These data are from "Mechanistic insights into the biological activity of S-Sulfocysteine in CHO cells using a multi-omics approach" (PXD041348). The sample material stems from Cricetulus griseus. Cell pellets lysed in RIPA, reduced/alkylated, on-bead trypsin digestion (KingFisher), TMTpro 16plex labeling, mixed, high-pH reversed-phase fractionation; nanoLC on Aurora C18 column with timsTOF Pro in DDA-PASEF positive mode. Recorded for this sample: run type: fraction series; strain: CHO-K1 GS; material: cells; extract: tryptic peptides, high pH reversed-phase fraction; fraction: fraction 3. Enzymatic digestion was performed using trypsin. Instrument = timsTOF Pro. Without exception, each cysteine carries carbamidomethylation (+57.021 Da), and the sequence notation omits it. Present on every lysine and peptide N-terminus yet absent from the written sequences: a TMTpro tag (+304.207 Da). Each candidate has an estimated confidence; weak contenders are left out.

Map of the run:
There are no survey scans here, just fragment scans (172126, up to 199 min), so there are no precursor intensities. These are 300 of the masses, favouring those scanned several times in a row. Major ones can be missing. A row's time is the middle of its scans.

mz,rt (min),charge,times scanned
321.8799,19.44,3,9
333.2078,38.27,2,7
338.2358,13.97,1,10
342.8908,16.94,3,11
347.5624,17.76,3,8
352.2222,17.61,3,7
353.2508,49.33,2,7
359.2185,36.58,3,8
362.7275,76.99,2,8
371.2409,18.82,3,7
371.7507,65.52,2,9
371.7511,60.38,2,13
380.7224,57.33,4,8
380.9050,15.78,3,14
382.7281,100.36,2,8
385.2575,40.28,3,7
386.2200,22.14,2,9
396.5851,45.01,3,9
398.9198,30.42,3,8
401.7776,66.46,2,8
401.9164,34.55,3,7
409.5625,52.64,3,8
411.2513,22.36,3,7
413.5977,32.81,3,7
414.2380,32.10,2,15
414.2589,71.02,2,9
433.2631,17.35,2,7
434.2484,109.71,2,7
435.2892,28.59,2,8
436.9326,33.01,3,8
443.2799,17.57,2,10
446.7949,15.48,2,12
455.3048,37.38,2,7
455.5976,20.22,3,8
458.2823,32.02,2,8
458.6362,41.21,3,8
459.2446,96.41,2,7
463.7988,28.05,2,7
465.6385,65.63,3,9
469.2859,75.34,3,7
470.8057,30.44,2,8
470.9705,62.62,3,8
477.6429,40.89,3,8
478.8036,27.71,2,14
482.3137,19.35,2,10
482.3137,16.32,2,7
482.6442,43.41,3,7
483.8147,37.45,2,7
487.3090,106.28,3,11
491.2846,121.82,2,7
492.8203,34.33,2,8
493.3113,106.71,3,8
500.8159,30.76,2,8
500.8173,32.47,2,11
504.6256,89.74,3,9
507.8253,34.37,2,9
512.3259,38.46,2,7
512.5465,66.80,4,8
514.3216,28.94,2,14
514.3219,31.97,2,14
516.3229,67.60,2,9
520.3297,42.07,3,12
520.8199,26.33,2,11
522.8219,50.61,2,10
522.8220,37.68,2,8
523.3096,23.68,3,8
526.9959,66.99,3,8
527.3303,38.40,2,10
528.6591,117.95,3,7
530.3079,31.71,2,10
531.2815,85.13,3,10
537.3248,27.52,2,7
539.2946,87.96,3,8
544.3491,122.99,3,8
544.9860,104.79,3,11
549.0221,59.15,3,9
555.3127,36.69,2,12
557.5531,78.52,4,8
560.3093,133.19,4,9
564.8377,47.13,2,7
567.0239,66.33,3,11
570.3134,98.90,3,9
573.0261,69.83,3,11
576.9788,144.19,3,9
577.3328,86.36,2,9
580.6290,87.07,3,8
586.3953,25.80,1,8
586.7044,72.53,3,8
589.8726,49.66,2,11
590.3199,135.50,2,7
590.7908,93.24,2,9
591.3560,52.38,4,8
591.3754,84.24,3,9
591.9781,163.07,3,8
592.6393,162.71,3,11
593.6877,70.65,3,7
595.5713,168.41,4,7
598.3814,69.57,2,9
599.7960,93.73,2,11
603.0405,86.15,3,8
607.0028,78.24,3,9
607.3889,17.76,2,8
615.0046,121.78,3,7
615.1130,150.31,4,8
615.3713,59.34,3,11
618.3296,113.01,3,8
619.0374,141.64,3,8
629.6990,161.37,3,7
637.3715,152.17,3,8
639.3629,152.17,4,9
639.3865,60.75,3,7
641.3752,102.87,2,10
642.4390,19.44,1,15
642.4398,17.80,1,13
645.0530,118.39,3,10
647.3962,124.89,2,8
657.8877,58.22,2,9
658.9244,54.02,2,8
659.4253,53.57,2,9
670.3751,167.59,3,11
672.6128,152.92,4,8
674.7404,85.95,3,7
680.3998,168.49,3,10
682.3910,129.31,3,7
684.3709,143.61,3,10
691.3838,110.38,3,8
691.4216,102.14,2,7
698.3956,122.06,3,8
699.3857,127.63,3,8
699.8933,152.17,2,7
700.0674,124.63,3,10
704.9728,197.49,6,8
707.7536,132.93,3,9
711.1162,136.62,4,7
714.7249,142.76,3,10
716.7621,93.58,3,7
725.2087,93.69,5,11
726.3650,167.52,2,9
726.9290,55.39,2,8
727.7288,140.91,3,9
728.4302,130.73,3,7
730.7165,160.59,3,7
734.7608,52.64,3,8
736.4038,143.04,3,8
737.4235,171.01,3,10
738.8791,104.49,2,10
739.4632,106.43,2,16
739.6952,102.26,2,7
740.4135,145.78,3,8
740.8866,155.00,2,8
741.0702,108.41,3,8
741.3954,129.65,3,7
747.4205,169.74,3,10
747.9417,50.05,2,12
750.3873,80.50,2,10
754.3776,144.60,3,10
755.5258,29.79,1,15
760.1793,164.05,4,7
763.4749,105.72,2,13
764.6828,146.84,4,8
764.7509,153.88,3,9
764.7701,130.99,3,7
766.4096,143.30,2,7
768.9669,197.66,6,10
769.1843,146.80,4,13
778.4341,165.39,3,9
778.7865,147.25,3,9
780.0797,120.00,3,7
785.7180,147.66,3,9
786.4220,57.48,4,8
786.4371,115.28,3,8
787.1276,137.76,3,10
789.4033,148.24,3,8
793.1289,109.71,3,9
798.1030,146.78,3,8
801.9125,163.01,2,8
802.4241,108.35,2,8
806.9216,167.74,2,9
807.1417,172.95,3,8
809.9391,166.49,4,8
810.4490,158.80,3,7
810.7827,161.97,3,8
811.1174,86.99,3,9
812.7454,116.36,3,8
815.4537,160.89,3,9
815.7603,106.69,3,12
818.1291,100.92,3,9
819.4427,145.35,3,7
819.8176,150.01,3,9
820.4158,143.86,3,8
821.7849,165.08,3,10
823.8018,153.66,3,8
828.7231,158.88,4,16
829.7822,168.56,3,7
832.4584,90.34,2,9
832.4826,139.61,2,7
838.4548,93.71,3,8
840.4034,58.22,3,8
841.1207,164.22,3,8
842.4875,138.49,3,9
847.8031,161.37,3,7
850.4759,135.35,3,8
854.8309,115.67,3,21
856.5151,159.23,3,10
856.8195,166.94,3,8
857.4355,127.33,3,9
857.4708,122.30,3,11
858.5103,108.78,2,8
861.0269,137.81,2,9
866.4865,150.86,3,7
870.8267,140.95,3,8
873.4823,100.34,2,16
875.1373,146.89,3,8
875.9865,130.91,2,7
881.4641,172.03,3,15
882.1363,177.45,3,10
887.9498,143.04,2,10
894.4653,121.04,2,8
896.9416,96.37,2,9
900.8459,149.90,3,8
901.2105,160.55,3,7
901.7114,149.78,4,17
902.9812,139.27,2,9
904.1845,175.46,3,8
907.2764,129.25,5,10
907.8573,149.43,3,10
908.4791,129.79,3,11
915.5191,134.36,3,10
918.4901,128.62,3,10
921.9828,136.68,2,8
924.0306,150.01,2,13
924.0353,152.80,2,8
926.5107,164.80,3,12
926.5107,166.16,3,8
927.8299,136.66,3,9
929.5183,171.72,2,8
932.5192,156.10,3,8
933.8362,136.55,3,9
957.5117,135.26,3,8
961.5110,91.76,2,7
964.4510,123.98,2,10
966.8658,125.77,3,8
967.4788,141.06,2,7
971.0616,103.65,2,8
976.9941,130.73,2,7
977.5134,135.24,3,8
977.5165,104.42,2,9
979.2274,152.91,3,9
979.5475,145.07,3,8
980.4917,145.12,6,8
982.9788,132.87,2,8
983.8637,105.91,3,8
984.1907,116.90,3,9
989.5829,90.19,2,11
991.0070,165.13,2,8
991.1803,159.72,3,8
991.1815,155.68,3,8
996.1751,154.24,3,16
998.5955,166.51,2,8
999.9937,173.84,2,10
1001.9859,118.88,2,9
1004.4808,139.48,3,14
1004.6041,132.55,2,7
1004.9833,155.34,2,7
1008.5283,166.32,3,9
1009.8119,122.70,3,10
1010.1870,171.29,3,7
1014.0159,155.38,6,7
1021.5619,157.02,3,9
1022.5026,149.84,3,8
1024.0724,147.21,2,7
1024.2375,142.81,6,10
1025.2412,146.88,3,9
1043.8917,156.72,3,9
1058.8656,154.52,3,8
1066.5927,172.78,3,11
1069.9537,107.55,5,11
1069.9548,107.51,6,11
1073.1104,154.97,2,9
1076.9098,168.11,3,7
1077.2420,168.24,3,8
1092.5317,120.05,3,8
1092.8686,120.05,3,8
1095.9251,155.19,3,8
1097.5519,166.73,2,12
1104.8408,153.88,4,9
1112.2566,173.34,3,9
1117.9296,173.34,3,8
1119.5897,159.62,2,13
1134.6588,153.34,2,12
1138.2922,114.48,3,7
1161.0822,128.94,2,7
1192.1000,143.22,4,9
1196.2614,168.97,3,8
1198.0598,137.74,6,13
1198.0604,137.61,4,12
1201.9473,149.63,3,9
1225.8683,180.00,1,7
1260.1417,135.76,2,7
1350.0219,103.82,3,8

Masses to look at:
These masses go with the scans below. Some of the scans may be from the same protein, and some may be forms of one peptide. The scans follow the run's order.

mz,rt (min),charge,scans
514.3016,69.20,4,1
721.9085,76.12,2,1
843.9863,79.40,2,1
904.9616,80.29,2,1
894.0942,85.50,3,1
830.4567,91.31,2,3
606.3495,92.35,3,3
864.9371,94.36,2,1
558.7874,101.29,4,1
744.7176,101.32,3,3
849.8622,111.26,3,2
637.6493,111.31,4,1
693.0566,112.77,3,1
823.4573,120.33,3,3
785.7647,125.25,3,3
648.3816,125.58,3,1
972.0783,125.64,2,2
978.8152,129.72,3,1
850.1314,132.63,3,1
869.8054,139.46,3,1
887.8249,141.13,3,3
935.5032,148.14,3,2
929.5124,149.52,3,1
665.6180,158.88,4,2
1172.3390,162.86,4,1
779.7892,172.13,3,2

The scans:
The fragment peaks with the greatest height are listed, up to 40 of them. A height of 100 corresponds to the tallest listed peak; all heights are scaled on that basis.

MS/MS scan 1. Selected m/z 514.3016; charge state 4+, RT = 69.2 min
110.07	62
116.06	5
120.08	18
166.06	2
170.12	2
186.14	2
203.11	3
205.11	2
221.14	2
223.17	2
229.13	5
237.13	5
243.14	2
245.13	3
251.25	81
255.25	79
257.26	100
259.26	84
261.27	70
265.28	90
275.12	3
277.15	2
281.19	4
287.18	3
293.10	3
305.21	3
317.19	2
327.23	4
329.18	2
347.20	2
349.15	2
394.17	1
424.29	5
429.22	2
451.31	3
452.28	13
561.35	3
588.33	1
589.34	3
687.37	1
Ranked matches: no reliable match

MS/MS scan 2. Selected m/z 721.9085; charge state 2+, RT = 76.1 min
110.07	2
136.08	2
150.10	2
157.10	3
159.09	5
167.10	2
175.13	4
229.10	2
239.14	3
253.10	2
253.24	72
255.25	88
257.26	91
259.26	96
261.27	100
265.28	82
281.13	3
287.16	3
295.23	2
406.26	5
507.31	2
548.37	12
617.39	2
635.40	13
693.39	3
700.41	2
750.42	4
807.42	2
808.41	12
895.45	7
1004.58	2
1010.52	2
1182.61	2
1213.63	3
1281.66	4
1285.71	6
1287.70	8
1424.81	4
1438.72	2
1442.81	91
Ranked matches:
* TTWDSPK, probability 90%
From: MLV-related proviral Env polyprotein-like (LOC118238982, A0A9J7GZP1)
Labelled peaks: 159.09 -> Imm-W; 406.26 -> b1; 507.31 -> b2; 548.37 -> y2; 617.39 -> y3-H2O; 635.40 -> y3; 693.39 -> b3; 750.42 -> y4; 808.41 -> b4; 895.45 -> b5; 1442.81 -> prec

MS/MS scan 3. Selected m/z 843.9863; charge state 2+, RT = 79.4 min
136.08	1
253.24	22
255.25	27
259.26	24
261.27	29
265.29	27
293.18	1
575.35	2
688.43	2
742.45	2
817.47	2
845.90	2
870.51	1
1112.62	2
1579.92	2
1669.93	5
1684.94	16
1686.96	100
Ranked matches:
* AAQLEQYQK, probability 85%
* anything else, probability 15%
From: Alpha-soluble NSF attachment protein isoform X2 (Napa, A0A8C2LIB4)
Labelled peaks: 136.08 -> Imm-Y; 575.35 -> b3; 688.43 -> b4; 742.45 -> y3; 817.47 -> b5; 870.51 -> y4; 1112.62 -> y6; 1686.96 -> prec

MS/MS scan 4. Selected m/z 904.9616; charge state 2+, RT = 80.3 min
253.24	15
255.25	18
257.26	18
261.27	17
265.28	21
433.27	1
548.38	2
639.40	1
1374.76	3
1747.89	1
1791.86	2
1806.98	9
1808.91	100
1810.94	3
Ranked matches:
* ICGPCYDSTK, probability 60%
* anything else, probability 40%
From: a variant or close relative of MLV-related proviral Env polyprotein-like (LOC118238982, A0A9J7GZP1), if the peptide is right
Labelled peaks: 639.40 -> y3; 1808.91 -> prec

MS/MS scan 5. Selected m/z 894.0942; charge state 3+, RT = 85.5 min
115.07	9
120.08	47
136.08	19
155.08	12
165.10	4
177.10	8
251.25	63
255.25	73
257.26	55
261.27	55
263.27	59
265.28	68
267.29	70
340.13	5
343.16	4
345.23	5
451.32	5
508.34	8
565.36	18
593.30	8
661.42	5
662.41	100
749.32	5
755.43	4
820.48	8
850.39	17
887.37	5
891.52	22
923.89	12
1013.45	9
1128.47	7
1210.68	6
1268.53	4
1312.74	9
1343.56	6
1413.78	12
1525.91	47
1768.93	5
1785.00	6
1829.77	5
Ranked matches:
* ACGPCYDSAGGGGFQGATPGGK, probability 90%
From: MLV-related proviral Env polyprotein-like (LOC118238982, A0A9J7GZP1)
Labelled peaks: 120.08 -> Imm-F; 136.08 -> Imm-Y; 451.32 -> y1; 508.34 -> y2; 565.36 -> y3; 593.30 -> b3; 662.41 -> y4; 850.39 -> b5; 891.52 -> y7; 1013.45 -> b6; 1128.47 -> b7; 1268.53 -> b9-H2O; 1343.56 -> b10; 1829.77 -> b16-NH3

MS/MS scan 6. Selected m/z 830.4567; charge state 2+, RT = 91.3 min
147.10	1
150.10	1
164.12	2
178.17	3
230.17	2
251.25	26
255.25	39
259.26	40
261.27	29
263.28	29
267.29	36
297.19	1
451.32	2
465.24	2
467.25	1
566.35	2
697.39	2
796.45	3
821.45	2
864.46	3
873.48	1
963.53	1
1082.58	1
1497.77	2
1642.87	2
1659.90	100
Ranked matches:
* CINATVMDK, probability 90%
From: Caspase-1 (H671_4g12475, A0A061I2S9)
Labelled peaks: 451.32 -> y1; 465.24 -> b1; 566.35 -> y2; 697.39 -> y3; 796.45 -> y4; 821.45 -> prec-H2O(2+); 864.46 -> b5; 963.53 -> b6; 1082.58 -> y7; 1659.90 -> prec

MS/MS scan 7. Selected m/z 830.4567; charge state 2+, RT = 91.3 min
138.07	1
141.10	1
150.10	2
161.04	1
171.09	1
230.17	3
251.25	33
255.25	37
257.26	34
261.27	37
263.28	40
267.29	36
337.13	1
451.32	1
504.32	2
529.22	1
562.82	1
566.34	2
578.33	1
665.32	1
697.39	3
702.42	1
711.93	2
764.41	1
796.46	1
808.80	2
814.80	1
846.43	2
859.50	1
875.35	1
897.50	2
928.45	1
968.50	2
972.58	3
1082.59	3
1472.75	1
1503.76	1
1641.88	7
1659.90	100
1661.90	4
Same precursor as scan 6 and at about the same time. Shared peaks include that scan's y1, y2, y3, y4 and y7.
Ranked matches:
* CINATVMDK, probability 90%
From: Caspase-1 (H671_4g12475, A0A061I2S9)
Labelled peaks: 451.32 -> y1; 566.34 -> y2; 578.33 -> b2; 697.39 -> y3; 796.46 -> y4; 846.43 -> b5-H2O; 897.50 -> y5; 1082.59 -> y7; 1659.90 -> prec

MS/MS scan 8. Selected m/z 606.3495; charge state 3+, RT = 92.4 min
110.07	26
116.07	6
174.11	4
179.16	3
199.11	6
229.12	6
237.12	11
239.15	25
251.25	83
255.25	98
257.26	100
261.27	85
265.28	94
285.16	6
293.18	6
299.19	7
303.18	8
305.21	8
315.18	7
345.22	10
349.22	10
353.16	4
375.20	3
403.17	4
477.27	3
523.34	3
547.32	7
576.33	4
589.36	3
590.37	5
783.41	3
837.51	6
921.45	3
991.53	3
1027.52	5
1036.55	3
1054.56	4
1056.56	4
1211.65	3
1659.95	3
Ranked matches:
* ATM[Oxidation]ASSLSSPLK, probability 60%
* RYPRGQARPGQAR, probability 5%
* anything else, probability 35%
From: Ankyrin 3, epithelial (A0A8C2M3W6), if the peptide is right
Labelled peaks (top candidate): -

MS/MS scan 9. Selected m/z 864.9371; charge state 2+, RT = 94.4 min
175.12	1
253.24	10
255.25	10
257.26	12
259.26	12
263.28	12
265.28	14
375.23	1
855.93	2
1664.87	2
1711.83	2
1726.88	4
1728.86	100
Ranked matches:
* CQGLNFSGADLSR, probability 60%
* anything else, probability 40%
From: BTB/POZ domain-containing protein KCTD9 (Kctd9, A0A8C2MZW0), if the peptide is right
Labelled peaks: 175.12 -> y1; 375.23 -> y3; 855.93 -> prec-H2O(2+); 1728.86 -> prec

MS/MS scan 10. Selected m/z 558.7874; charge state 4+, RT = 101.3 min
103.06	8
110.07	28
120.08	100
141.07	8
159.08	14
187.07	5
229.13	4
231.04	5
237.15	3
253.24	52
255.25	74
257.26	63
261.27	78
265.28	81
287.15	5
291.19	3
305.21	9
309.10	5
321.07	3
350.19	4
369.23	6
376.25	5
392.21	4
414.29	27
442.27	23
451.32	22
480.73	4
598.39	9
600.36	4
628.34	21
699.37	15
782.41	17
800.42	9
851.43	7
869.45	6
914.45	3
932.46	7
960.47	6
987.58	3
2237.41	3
Ranked matches:
* HDAATCFVDAGNAFK, probability 99%
From: Alpha-soluble NSF attachment protein isoform X2 (Napa, A0A8C2LIB4)
Labelled peaks: 110.07 -> Imm-H; 120.08 -> Imm-F; 305.21 -> intact tag; 350.19 -> b4(2+); 414.29 -> a1; 442.27 -> b1; 451.32 -> y1; 480.73 -> b6(2+); 598.39 -> y2; 628.34 -> b3; 699.37 -> b4; 782.41 -> b5-H2O; 800.42 -> b5; 932.46 -> a6; 960.47 -> b6

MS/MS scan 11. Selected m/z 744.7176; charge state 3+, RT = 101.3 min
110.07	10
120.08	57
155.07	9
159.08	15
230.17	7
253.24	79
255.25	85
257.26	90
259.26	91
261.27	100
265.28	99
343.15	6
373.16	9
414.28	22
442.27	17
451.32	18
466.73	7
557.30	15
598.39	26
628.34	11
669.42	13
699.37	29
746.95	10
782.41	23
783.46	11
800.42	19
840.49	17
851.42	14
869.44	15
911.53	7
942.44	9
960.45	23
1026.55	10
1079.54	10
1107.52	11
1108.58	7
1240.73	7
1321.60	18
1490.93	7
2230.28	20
Same neutral mass as scan 10, at another charge and at about the same time. The peaks in common include that scan's b1, b3, b4, b5, b6, y1 and y2.
Ranked matches:
* HDAATCFVDAGNAFK, probability 99%
From: Alpha-soluble NSF attachment protein isoform X2 (Napa, A0A8C2LIB4)
Labelled peaks: 110.07 -> Imm-H; 120.08 -> Imm-F; 414.28 -> a1; 442.27 -> b1; 451.32 -> y1; 557.30 -> b2; 598.39 -> y2; 628.34 -> b3; 669.42 -> y3; 699.37 -> b4; 782.41 -> b5-H2O; 783.46 -> y4; 800.42 -> b5; 840.49 -> y5; 911.53 -> y6; 942.44 -> b6-H2O; 960.45 -> b6; 1026.55 -> y7; 1107.52 -> b7; 1108.58 -> y8-NH3; 1321.60 -> b9

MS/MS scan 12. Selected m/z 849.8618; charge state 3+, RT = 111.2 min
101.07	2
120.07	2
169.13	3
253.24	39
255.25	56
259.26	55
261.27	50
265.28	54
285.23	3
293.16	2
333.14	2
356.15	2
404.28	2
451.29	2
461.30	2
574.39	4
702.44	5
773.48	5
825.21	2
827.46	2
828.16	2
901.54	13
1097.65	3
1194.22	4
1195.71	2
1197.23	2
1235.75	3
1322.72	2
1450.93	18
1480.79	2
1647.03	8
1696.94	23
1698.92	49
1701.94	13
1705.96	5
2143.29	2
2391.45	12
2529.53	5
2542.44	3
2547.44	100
Ranked matches:
* VGLQAQPVPEEIVKK, probability 90%
From: Ankyrin 3, epithelial (A0A8C2M3W6)
Labelled peaks: 101.07 -> Imm-Q; 404.28 -> b1; 461.30 -> b2; 574.39 -> b3; 702.44 -> b4; 773.48 -> b5; 901.54 -> b6; 1097.65 -> b8; 1450.93 -> y7; 1647.03 -> y9

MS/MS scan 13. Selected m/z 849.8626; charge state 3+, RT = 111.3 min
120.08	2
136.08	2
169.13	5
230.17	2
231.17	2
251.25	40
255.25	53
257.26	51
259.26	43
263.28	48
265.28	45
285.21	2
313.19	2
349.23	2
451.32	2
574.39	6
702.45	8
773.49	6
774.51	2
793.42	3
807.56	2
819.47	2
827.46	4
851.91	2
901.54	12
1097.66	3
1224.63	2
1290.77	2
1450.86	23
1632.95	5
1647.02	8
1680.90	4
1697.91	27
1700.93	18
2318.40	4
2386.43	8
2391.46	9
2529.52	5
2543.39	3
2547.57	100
The same precursor as scan 12 and at about the same time. Recurring here: scan 12's b3, b4, b5, b6, b8 and y9.
Ranked matches:
* VGLQAQPVPEEIVKK, probability 90%
From: Ankyrin 3, epithelial (A0A8C2M3W6)
Labelled peaks: 451.32 -> y1; 574.39 -> b3; 702.45 -> b4; 773.49 -> b5; 901.54 -> b6; 1097.66 -> b8; 1647.02 -> y9; 2547.57 -> prec

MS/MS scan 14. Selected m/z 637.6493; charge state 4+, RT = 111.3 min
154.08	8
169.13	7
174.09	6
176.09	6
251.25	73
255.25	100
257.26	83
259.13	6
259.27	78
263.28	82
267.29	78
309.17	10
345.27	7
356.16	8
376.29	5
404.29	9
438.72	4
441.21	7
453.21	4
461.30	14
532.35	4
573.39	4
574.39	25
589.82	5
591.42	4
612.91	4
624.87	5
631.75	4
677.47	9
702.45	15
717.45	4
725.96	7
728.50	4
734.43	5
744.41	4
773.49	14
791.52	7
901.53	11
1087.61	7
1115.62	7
Same neutral mass as scan 13, at another charge and at about the same time. The peaks in common include that scan's b3, b4, b5 and b6.
Ranked matches:
* VGLQAQPVPEEIVKK, probability 90%
From: Ankyrin 3, epithelial (A0A8C2M3W6)
Labelled peaks: 376.29 -> a1; 404.29 -> b1; 461.30 -> b2; 574.39 -> b3; 612.91 -> y5(2+); 702.45 -> b4; 717.45 -> y7-NH3(2+); 725.96 -> y7(2+); 773.49 -> b5; 901.53 -> b6

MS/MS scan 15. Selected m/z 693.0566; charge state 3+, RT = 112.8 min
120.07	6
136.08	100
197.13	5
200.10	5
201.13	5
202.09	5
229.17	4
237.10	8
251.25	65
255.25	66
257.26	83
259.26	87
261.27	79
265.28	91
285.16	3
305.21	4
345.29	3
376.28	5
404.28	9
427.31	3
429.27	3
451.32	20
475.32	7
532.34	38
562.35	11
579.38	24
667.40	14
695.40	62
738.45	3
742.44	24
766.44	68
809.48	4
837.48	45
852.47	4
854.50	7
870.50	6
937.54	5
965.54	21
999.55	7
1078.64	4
Relative to scan 3, the neutral mass is about 390.19 Da heavier. Recurring here: scan 3's y3 and y4. Moved by the same mass: that scan's b3 to 965.54 (b7 here).
Ranked matches:
* VAGYAAQLEQYQK, probability 99%
From: Alpha-soluble NSF attachment protein isoform X2 (Napa, A0A8C2LIB4)
Labelled peaks: 136.08 -> Imm-Y; 305.21 -> intact tag; 376.28 -> a1; 404.28 -> b1; 451.32 -> y1; 475.32 -> b2; 532.34 -> b3; 562.35 -> y2-NH3; 579.38 -> y2; 667.40 -> a4; 695.40 -> b4; 738.45 -> a5; 742.44 -> y3; 766.44 -> b5; 809.48 -> a6; 837.48 -> b6; 870.50 -> y4; 937.54 -> a7; 965.54 -> b7; 999.55 -> y5

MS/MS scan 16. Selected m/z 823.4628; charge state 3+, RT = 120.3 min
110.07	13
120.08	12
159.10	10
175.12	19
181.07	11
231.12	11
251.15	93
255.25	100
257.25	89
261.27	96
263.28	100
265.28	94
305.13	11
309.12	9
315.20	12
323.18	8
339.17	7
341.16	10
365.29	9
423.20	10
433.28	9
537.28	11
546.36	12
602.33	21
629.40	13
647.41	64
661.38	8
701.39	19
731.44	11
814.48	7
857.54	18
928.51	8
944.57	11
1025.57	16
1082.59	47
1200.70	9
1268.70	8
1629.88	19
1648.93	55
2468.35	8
Ranked matches:
* QITPLSQQSVGPNIVIADQR, probability 99%
From: MLV-related proviral Env polyprotein-like (LOC118238982, A0A9J7GZP1)
Labelled peaks: 175.12 -> y1; 546.36 -> b2; 602.33 -> y5; 629.40 -> b3-H2O; 647.41 -> b3; 701.39 -> y6; 814.48 -> y7; 857.54 -> b5; 928.51 -> y8; 944.57 -> b6; 1025.57 -> y9; 1082.59 -> y10; 1200.70 -> b8; 1268.70 -> y12

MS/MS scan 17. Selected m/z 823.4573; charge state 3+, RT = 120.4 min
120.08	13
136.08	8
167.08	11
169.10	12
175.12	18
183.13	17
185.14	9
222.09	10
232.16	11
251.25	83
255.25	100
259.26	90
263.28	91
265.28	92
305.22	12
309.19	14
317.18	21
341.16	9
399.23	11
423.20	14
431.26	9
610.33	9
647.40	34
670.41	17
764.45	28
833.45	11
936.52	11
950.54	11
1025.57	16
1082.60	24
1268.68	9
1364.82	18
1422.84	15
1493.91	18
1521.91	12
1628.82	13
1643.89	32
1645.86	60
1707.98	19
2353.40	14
The same precursor as scan 16 and at about the same time. Recurring here: scan 16's b3, y1, y9, y10 and y12.
Ranked matches:
* QITPLSQQSVGPNIVIADQR, probability 90%
From: MLV-related proviral Env polyprotein-like (LOC118238982, A0A9J7GZP1)
Labelled peaks: 175.12 -> y1; 399.23 -> y7-NH3(2+); 647.40 -> b3; 1025.57 -> y9; 1082.60 -> y10; 1268.68 -> y12

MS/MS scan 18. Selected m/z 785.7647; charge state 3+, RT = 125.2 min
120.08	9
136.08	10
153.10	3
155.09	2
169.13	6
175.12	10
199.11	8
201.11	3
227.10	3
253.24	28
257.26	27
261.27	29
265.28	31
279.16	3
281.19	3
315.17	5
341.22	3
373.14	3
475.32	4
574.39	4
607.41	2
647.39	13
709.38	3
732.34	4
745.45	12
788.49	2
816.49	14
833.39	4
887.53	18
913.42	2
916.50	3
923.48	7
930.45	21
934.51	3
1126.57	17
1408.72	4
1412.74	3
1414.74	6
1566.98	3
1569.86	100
Ranked matches:
* ADLSGSVLDCANLQGVK, probability 60%
* anything else, probability 40%
From: BTB/POZ domain-containing protein KCTD9 (Kctd9, A0A8C2MZW0), if the peptide is right
Labelled peaks: 607.41 -> y3; 916.50 -> b7-H2O; 934.51 -> b7
Apparently also in the isolation window: GIVNGAAPELPVPTGGPMAGSR, 3+, precursor 784.76. Ions: 175.12 -> y1; 475.32 -> b2; 574.39 -> b3; 732.34 -> y8; 745.45 -> b5; 816.49 -> b6; 833.39 -> y9; 887.53 -> b7; 930.45 -> y10; 1126.57 -> y12

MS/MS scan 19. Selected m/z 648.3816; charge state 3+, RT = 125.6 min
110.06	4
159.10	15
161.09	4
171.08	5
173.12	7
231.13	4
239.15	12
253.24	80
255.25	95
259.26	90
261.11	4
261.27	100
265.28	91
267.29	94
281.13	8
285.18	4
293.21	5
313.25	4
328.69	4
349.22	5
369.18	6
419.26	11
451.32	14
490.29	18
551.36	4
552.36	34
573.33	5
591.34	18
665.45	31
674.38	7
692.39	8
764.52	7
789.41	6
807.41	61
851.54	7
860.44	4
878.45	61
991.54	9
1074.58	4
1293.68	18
Ranked matches:
* NATTDALTSVLTK, probability 99%
From: Ankyrin 3, epithelial (A0A8C2M3W6)
Labelled peaks: 419.26 -> b1; 451.32 -> y1; 490.29 -> b2; 552.36 -> y2; 573.33 -> b3-H2O; 591.34 -> b3; 665.45 -> y3; 674.38 -> b4-H2O; 692.39 -> b4; 764.52 -> y4; 789.41 -> b5-H2O; 807.41 -> b5; 860.44 -> b6-H2O; 878.45 -> b6; 991.54 -> b7

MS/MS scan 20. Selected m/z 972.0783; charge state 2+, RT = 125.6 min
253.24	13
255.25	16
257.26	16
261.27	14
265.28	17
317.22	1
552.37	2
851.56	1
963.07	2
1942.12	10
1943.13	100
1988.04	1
Ranked matches:
* NATTDALTSVLTK, probability 60%
* anything else, probability 40%
From: Ankyrin 3, epithelial (A0A8C2M3W6), if the peptide is right
Labelled peaks: 552.37 -> y2; 851.56 -> y5; 963.07 -> prec-H2O(2+); 1943.13 -> prec

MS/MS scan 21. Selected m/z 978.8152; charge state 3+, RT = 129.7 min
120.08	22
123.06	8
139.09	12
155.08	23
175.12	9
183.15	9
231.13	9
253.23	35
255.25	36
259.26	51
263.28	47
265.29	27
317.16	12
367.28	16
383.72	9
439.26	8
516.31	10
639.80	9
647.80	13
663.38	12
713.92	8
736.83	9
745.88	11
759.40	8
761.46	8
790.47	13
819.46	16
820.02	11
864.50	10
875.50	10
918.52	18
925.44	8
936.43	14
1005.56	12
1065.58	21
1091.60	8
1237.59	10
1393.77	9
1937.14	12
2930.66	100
Ranked matches:
* SPSSVGVFPSGSTFGPETGEVASSGFR, probability 60%
* anything else, probability 40%
From: Germinal-center associated nuclear protein (Mcm3ap, G3H8X9), if the peptide is right
Labelled peaks: 120.08 -> Imm-F; 175.12 -> y1; 819.46 -> b6; 918.52 -> b7; 1065.58 -> b8

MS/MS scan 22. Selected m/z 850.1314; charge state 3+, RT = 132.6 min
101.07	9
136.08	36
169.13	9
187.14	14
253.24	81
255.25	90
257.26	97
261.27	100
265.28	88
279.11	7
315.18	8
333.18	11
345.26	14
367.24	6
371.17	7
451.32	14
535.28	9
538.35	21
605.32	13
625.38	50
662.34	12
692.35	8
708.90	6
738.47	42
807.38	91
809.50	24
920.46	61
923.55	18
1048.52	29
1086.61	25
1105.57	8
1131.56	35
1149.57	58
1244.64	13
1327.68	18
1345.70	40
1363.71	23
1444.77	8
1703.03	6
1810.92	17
Ranked matches:
* DNASDIQTLTVYNALSSK, probability 99%
From: Germinal-center associated nuclear protein (Mcm3ap, G3H8X9)
Labelled peaks: 101.07 -> Imm-Q; 136.08 -> Imm-Y; 451.32 -> y1; 538.35 -> y2; 605.32 -> b3; 625.38 -> y3; 692.35 -> b4; 738.47 -> y4; 807.38 -> b5; 809.50 -> y5; 920.46 -> b6; 923.55 -> y6; 1048.52 -> b7; 1086.61 -> y7; 1131.56 -> b8-H2O; 1149.57 -> b8; 1244.64 -> b9-H2O; 1345.70 -> b10-H2O; 1363.71 -> b10; 1444.77 -> b11-H2O; 1810.92 -> b14

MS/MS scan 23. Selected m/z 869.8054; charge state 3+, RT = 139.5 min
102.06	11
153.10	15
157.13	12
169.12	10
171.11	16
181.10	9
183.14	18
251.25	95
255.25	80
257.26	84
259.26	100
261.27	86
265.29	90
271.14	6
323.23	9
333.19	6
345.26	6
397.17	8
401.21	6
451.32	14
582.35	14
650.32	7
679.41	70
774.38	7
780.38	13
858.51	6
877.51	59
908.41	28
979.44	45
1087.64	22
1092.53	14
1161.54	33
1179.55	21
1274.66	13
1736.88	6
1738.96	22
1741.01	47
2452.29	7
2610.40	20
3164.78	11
Ranked matches:
* QGCEEAISLVEPLPTPMK, probability 99%
From: Germinal-center associated nuclear protein (Mcm3ap, G3H8X9)
Labelled peaks: 451.32 -> y1; 582.35 -> y2; 650.32 -> b3; 679.41 -> y3; 877.51 -> y5; 908.41 -> b5; 979.44 -> b6; 1087.64 -> y7; 1092.53 -> b7; 1161.54 -> b8-H2O; 1179.55 -> b8

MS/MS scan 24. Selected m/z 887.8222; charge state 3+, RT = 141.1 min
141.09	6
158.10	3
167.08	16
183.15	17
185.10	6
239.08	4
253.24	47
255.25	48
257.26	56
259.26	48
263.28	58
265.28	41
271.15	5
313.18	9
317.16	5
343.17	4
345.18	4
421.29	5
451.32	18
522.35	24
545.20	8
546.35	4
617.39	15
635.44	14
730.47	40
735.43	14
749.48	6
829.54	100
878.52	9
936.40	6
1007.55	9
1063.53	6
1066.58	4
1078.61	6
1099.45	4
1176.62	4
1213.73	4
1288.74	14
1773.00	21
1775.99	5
Ranked matches:
* LQALVPSAECPIAEENLAK, probability 90%
From: Germinal-center associated nuclear protein (Mcm3ap, G3H8X9)
Labelled peaks: 451.32 -> y1; 522.35 -> y2; 545.20 -> internal PSAEC; 546.35 -> b2; 617.39 -> b3; 635.44 -> y3; 730.47 -> b4; 749.48 -> y4; 829.54 -> b5; 878.52 -> y5; 1078.61 -> y7; 1288.74 -> y9
Apparently also in the isolation window: LTESPCALVASQYGWSGNMER, 3+, precursor 887.43. Ions: 936.40 -> y8; 1063.53 -> b7; 1099.45 -> y9; 1176.62 -> b8

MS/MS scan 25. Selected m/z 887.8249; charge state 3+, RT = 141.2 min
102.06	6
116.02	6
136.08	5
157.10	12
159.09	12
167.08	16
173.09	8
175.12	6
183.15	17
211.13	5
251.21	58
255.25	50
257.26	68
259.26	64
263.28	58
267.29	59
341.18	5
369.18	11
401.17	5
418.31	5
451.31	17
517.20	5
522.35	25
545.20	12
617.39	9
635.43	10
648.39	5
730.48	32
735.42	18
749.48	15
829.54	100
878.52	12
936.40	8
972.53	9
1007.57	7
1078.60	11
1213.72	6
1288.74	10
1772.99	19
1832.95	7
The same precursor as scan 24 and at about the same time. The peaks in common include scan 24's b4, b5, y2, y3, y4, y5, y7 and y9.
Ranked matches:
* LQALVPSAECPIAEENLAK, probability 99%
From: Germinal-center associated nuclear protein (Mcm3ap, G3H8X9)
Labelled peaks: 522.35 -> y2; 545.20 -> internal PSAEC; 617.39 -> b3; 635.43 -> y3; 730.48 -> b4; 749.48 -> y4; 829.54 -> b5; 878.52 -> y5; 1007.57 -> y6; 1078.60 -> y7; 1288.74 -> y9; 1832.95 -> y14

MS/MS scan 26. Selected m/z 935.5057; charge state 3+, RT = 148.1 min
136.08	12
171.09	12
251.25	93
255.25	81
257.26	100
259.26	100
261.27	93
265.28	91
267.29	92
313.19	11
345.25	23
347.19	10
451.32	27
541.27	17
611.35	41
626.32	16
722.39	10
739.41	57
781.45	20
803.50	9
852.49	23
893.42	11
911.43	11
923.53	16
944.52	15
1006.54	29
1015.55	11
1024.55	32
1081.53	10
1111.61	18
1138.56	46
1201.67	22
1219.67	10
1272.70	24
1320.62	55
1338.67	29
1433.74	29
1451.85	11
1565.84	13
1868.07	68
Ranked matches:
* SESTDSLGGLSLLESTAIQCK, probability 90%
From: Germinal-center associated nuclear protein (Mcm3ap, G3H8X9)
Labelled peaks: 451.32 -> y1; 611.35 -> y2; 722.39 -> y3-NH3; 739.41 -> y3; 852.49 -> y4; 893.42 -> b6-H2O; 911.43 -> b6; 923.53 -> y5; 1081.53 -> b8; 1111.61 -> y7; 1138.56 -> b9; 1338.67 -> b11; 1433.74 -> b12-H2O

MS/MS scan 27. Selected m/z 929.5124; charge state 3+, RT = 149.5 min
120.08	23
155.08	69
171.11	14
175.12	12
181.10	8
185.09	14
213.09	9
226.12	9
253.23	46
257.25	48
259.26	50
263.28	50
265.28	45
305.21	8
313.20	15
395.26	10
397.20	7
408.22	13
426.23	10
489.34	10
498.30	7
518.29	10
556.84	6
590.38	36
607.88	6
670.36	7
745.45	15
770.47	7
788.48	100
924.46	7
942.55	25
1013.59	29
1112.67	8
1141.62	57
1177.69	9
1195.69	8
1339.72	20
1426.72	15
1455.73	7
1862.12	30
Ranked matches:
* AITPTPGAVTFSPTPDALNIEITR, probability 90%
From: MLV-related proviral Env polyprotein-like (LOC118238982, A0A9J7GZP1)
Labelled peaks: 120.08 -> Imm-F; 171.11 -> internal AV; 175.12 -> y1; 305.21 -> intact tag; 426.23 -> internal PGAVT; 489.34 -> b2; 518.29 -> y4; 590.38 -> b3; 670.36 -> y12(2+); 770.47 -> b5-H2O; 788.48 -> b5; 942.55 -> b7; 1013.59 -> b8; 1112.67 -> b9; 1141.62 -> y10; 1195.69 -> b10-H2O; 1339.72 -> y12

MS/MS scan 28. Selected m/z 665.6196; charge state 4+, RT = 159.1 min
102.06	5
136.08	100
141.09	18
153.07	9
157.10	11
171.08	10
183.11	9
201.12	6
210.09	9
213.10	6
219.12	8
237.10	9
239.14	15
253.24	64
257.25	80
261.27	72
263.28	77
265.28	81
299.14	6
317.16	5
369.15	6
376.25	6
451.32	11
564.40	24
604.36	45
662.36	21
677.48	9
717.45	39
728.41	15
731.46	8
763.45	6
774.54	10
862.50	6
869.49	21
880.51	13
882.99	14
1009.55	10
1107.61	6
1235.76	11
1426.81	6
Ranked matches:
* AIDIYEQVGTSAMDSPLLK, probability 99%
From: Alpha-soluble NSF attachment protein isoform X2 (Napa, A0A8C2LIB4)
Labelled peaks: 102.06 -> Imm-E; 136.08 -> Imm-Y; 376.25 -> b1; 451.32 -> y1; 564.40 -> y2; 604.36 -> b3; 677.48 -> y3; 717.45 -> b4; 774.54 -> y4; 862.50 -> b5-H2O; 880.51 -> b5; 1009.55 -> b6

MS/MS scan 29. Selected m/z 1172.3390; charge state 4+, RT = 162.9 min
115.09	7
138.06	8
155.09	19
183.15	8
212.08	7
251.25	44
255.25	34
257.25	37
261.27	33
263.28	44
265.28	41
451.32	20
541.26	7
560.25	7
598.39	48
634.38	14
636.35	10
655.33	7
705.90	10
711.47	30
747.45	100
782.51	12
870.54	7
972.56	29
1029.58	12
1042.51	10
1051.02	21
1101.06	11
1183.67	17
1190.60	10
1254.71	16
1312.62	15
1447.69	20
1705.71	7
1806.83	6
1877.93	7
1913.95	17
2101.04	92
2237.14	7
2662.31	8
Ranked matches:
* ELSLPQGPGAGVESTGEIMNNTVPLENSISGNCCSALFK, probability 90%
From: Signal transducer and activator of transcription (Stat6, A0A061IQD6)
Labelled peaks: 451.32 -> y1; 541.26 -> internal PLENS; 598.39 -> y2; 634.38 -> b3; 711.47 -> y3; 747.45 -> b4; 782.51 -> y4; 972.56 -> b6; 1029.58 -> b7; 1042.51 -> y16-NH3(2+); 1051.02 -> y16(2+); 1183.67 -> b9; 1254.71 -> b10; 1447.69 -> y10; 1913.95 -> b17; 2101.04 -> y16

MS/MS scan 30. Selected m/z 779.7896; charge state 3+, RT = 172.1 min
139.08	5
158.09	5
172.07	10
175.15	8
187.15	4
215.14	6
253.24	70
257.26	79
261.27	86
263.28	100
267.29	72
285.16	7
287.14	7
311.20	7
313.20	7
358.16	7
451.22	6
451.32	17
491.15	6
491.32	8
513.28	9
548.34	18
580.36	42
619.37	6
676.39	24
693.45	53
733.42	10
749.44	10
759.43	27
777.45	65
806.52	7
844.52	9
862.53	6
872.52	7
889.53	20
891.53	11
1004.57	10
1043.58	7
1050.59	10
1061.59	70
Ranked matches:
* SVGAGTINGLLDELLEK, probability 99%
From: Caspase-1 (H671_4g12475, A0A061I2S9)
Labelled peaks: 285.16 -> internal ING; 287.14 -> internal GAGT; 358.16 -> internal LDE; 451.32 -> y1; 491.32 -> b2; 548.34 -> b3; 580.36 -> y2; 619.37 -> b4; 676.39 -> b5; 693.45 -> y3; 759.43 -> b6-H2O; 777.45 -> b6; 806.52 -> y4; 872.52 -> b7-H2O; 1004.57 -> b8; 1043.58 -> b9-H2O; 1050.59 -> y6; 1061.59 -> b9

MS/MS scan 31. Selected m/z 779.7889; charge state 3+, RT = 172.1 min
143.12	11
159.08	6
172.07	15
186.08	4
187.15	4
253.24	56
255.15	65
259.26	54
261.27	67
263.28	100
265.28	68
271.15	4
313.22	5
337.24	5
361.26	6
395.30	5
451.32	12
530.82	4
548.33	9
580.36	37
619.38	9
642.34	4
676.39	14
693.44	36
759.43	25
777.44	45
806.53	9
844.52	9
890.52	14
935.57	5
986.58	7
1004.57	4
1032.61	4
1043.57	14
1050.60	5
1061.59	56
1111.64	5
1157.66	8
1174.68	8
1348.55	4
The same precursor as scan 30 and at about the same time. The peaks in common include that scan's b6, b8, b9, y1, y2, y3, y4 and y6.
Ranked matches:
* SVGAGTINGLLDELLEK, probability 99%
From: Caspase-1 (H671_4g12475, A0A061I2S9)
Labelled peaks: 451.32 -> y1; 548.33 -> b3; 580.36 -> y2; 619.38 -> b4; 676.39 -> b5; 693.44 -> y3; 759.43 -> b6-H2O; 777.44 -> b6; 806.53 -> y4; 890.52 -> b7; 935.57 -> y5; 1004.57 -> b8; 1043.57 -> b9-H2O; 1050.60 -> y6; 1061.59 -> b9; 1174.68 -> b10

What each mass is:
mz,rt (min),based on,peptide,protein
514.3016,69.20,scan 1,no label,-
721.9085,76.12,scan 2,TTWDSPK,MLV-related proviral Env polyprotein-like (A0A9J7GZP1)
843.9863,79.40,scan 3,AAQLEQYQK,Napa
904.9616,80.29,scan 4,ICGPCYDSTK (uncertain),"a variant or close relative of MLV-related proviral Env polyprotein-like (A0A9J7GZP1), if the peptide is right"
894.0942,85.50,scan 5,ACGPCYDSAGGGGFQGATPGGK,MLV-related proviral Env polyprotein-like (A0A9J7GZP1)
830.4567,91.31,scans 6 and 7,CINATVMDK,Caspase-1 (A0A061I2S9)
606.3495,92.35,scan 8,ATM[Oxidation]ASSLSSPLK (uncertain),"Ankyrin 3, epithelial (A0A8C2M3W6), if the peptide is right"
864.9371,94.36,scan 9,CQGLNFSGADLSR (uncertain),"Kctd9, if the peptide is right"
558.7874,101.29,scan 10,HDAATCFVDAGNAFK,Napa
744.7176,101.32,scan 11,HDAATCFVDAGNAFK,Napa
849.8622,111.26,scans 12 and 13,VGLQAQPVPEEIVKK,"Ankyrin 3, epithelial (A0A8C2M3W6)"
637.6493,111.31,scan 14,VGLQAQPVPEEIVKK,"Ankyrin 3, epithelial (A0A8C2M3W6)"
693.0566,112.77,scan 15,VAGYAAQLEQYQK,Napa
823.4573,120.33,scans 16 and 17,QITPLSQQSVGPNIVIADQR,MLV-related proviral Env polyprotein-like (A0A9J7GZP1)
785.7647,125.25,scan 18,ADLSGSVLDCANLQGVK (uncertain),"Kctd9, if the peptide is right"
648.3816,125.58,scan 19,NATTDALTSVLTK,"Ankyrin 3, epithelial (A0A8C2M3W6)"
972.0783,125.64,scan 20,NATTDALTSVLTK (uncertain),"Ankyrin 3, epithelial (A0A8C2M3W6), if the peptide is right"
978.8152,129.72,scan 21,SPSSVGVFPSGSTFGPETGEVASSGFR (uncertain),"Mcm3ap, if the peptide is right"
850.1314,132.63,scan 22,DNASDIQTLTVYNALSSK,Mcm3ap
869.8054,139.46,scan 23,QGCEEAISLVEPLPTPMK,Mcm3ap
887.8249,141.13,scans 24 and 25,LQALVPSAECPIAEENLAK,Mcm3ap
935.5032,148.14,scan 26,SESTDSLGGLSLLESTAIQCK,Mcm3ap
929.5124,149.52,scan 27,AITPTPGAVTFSPTPDALNIEITR,MLV-related proviral Env polyprotein-like (A0A9J7GZP1)
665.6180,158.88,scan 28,AIDIYEQVGTSAMDSPLLK,Napa
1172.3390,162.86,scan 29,ELSLPQGPGAGVESTGEIMNNTVPLENSISGNCCSALFK,Stat6
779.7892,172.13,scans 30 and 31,SVGAGTINGLLDELLEK,Caspase-1 (A0A061I2S9)

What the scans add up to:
- Scans 2, 5, 16, 17 and 27: 4 peptides of MLV-related proviral Env polyprotein-like (LOC118238982, A0A9J7GZP1). These scans cover residues 209-230, 245-251, 273-292 and 308-331 of its 696 residues. Scan 4 may belong here too.
- Scans 3, 10, 11, 15 and 28: 4 peptides of Alpha-soluble NSF attachment protein isoform X2 (Napa, A0A8C2LIB4). These scans cover residues 79-93 and 168-199 of its 295 residues.
- Scans 6, 7, 30 and 31: 2 peptides of Caspase-1 (H671_4g12475, A0A061I2S9). These scans cover residues 185-201 and 214-222 of its 899 residues.
- Scans 12, 13, 14 and 19: 2 peptides of Ankyrin 3, epithelial (A0A8C2M3W6). These scans cover residues 1165-1179 and 2376-2388 of its 2604 residues. Scans 8 and 20 may belong here too.
- Scans 22, 23, 24, 25 and 26: 4 peptides of Germinal-center associated nuclear protein (Mcm3ap, G3H8X9). These scans cover residues 271-288, 419-439, 1274-1292 and 1399-1416 of its 1979 residues. Scan 21 may belong here too.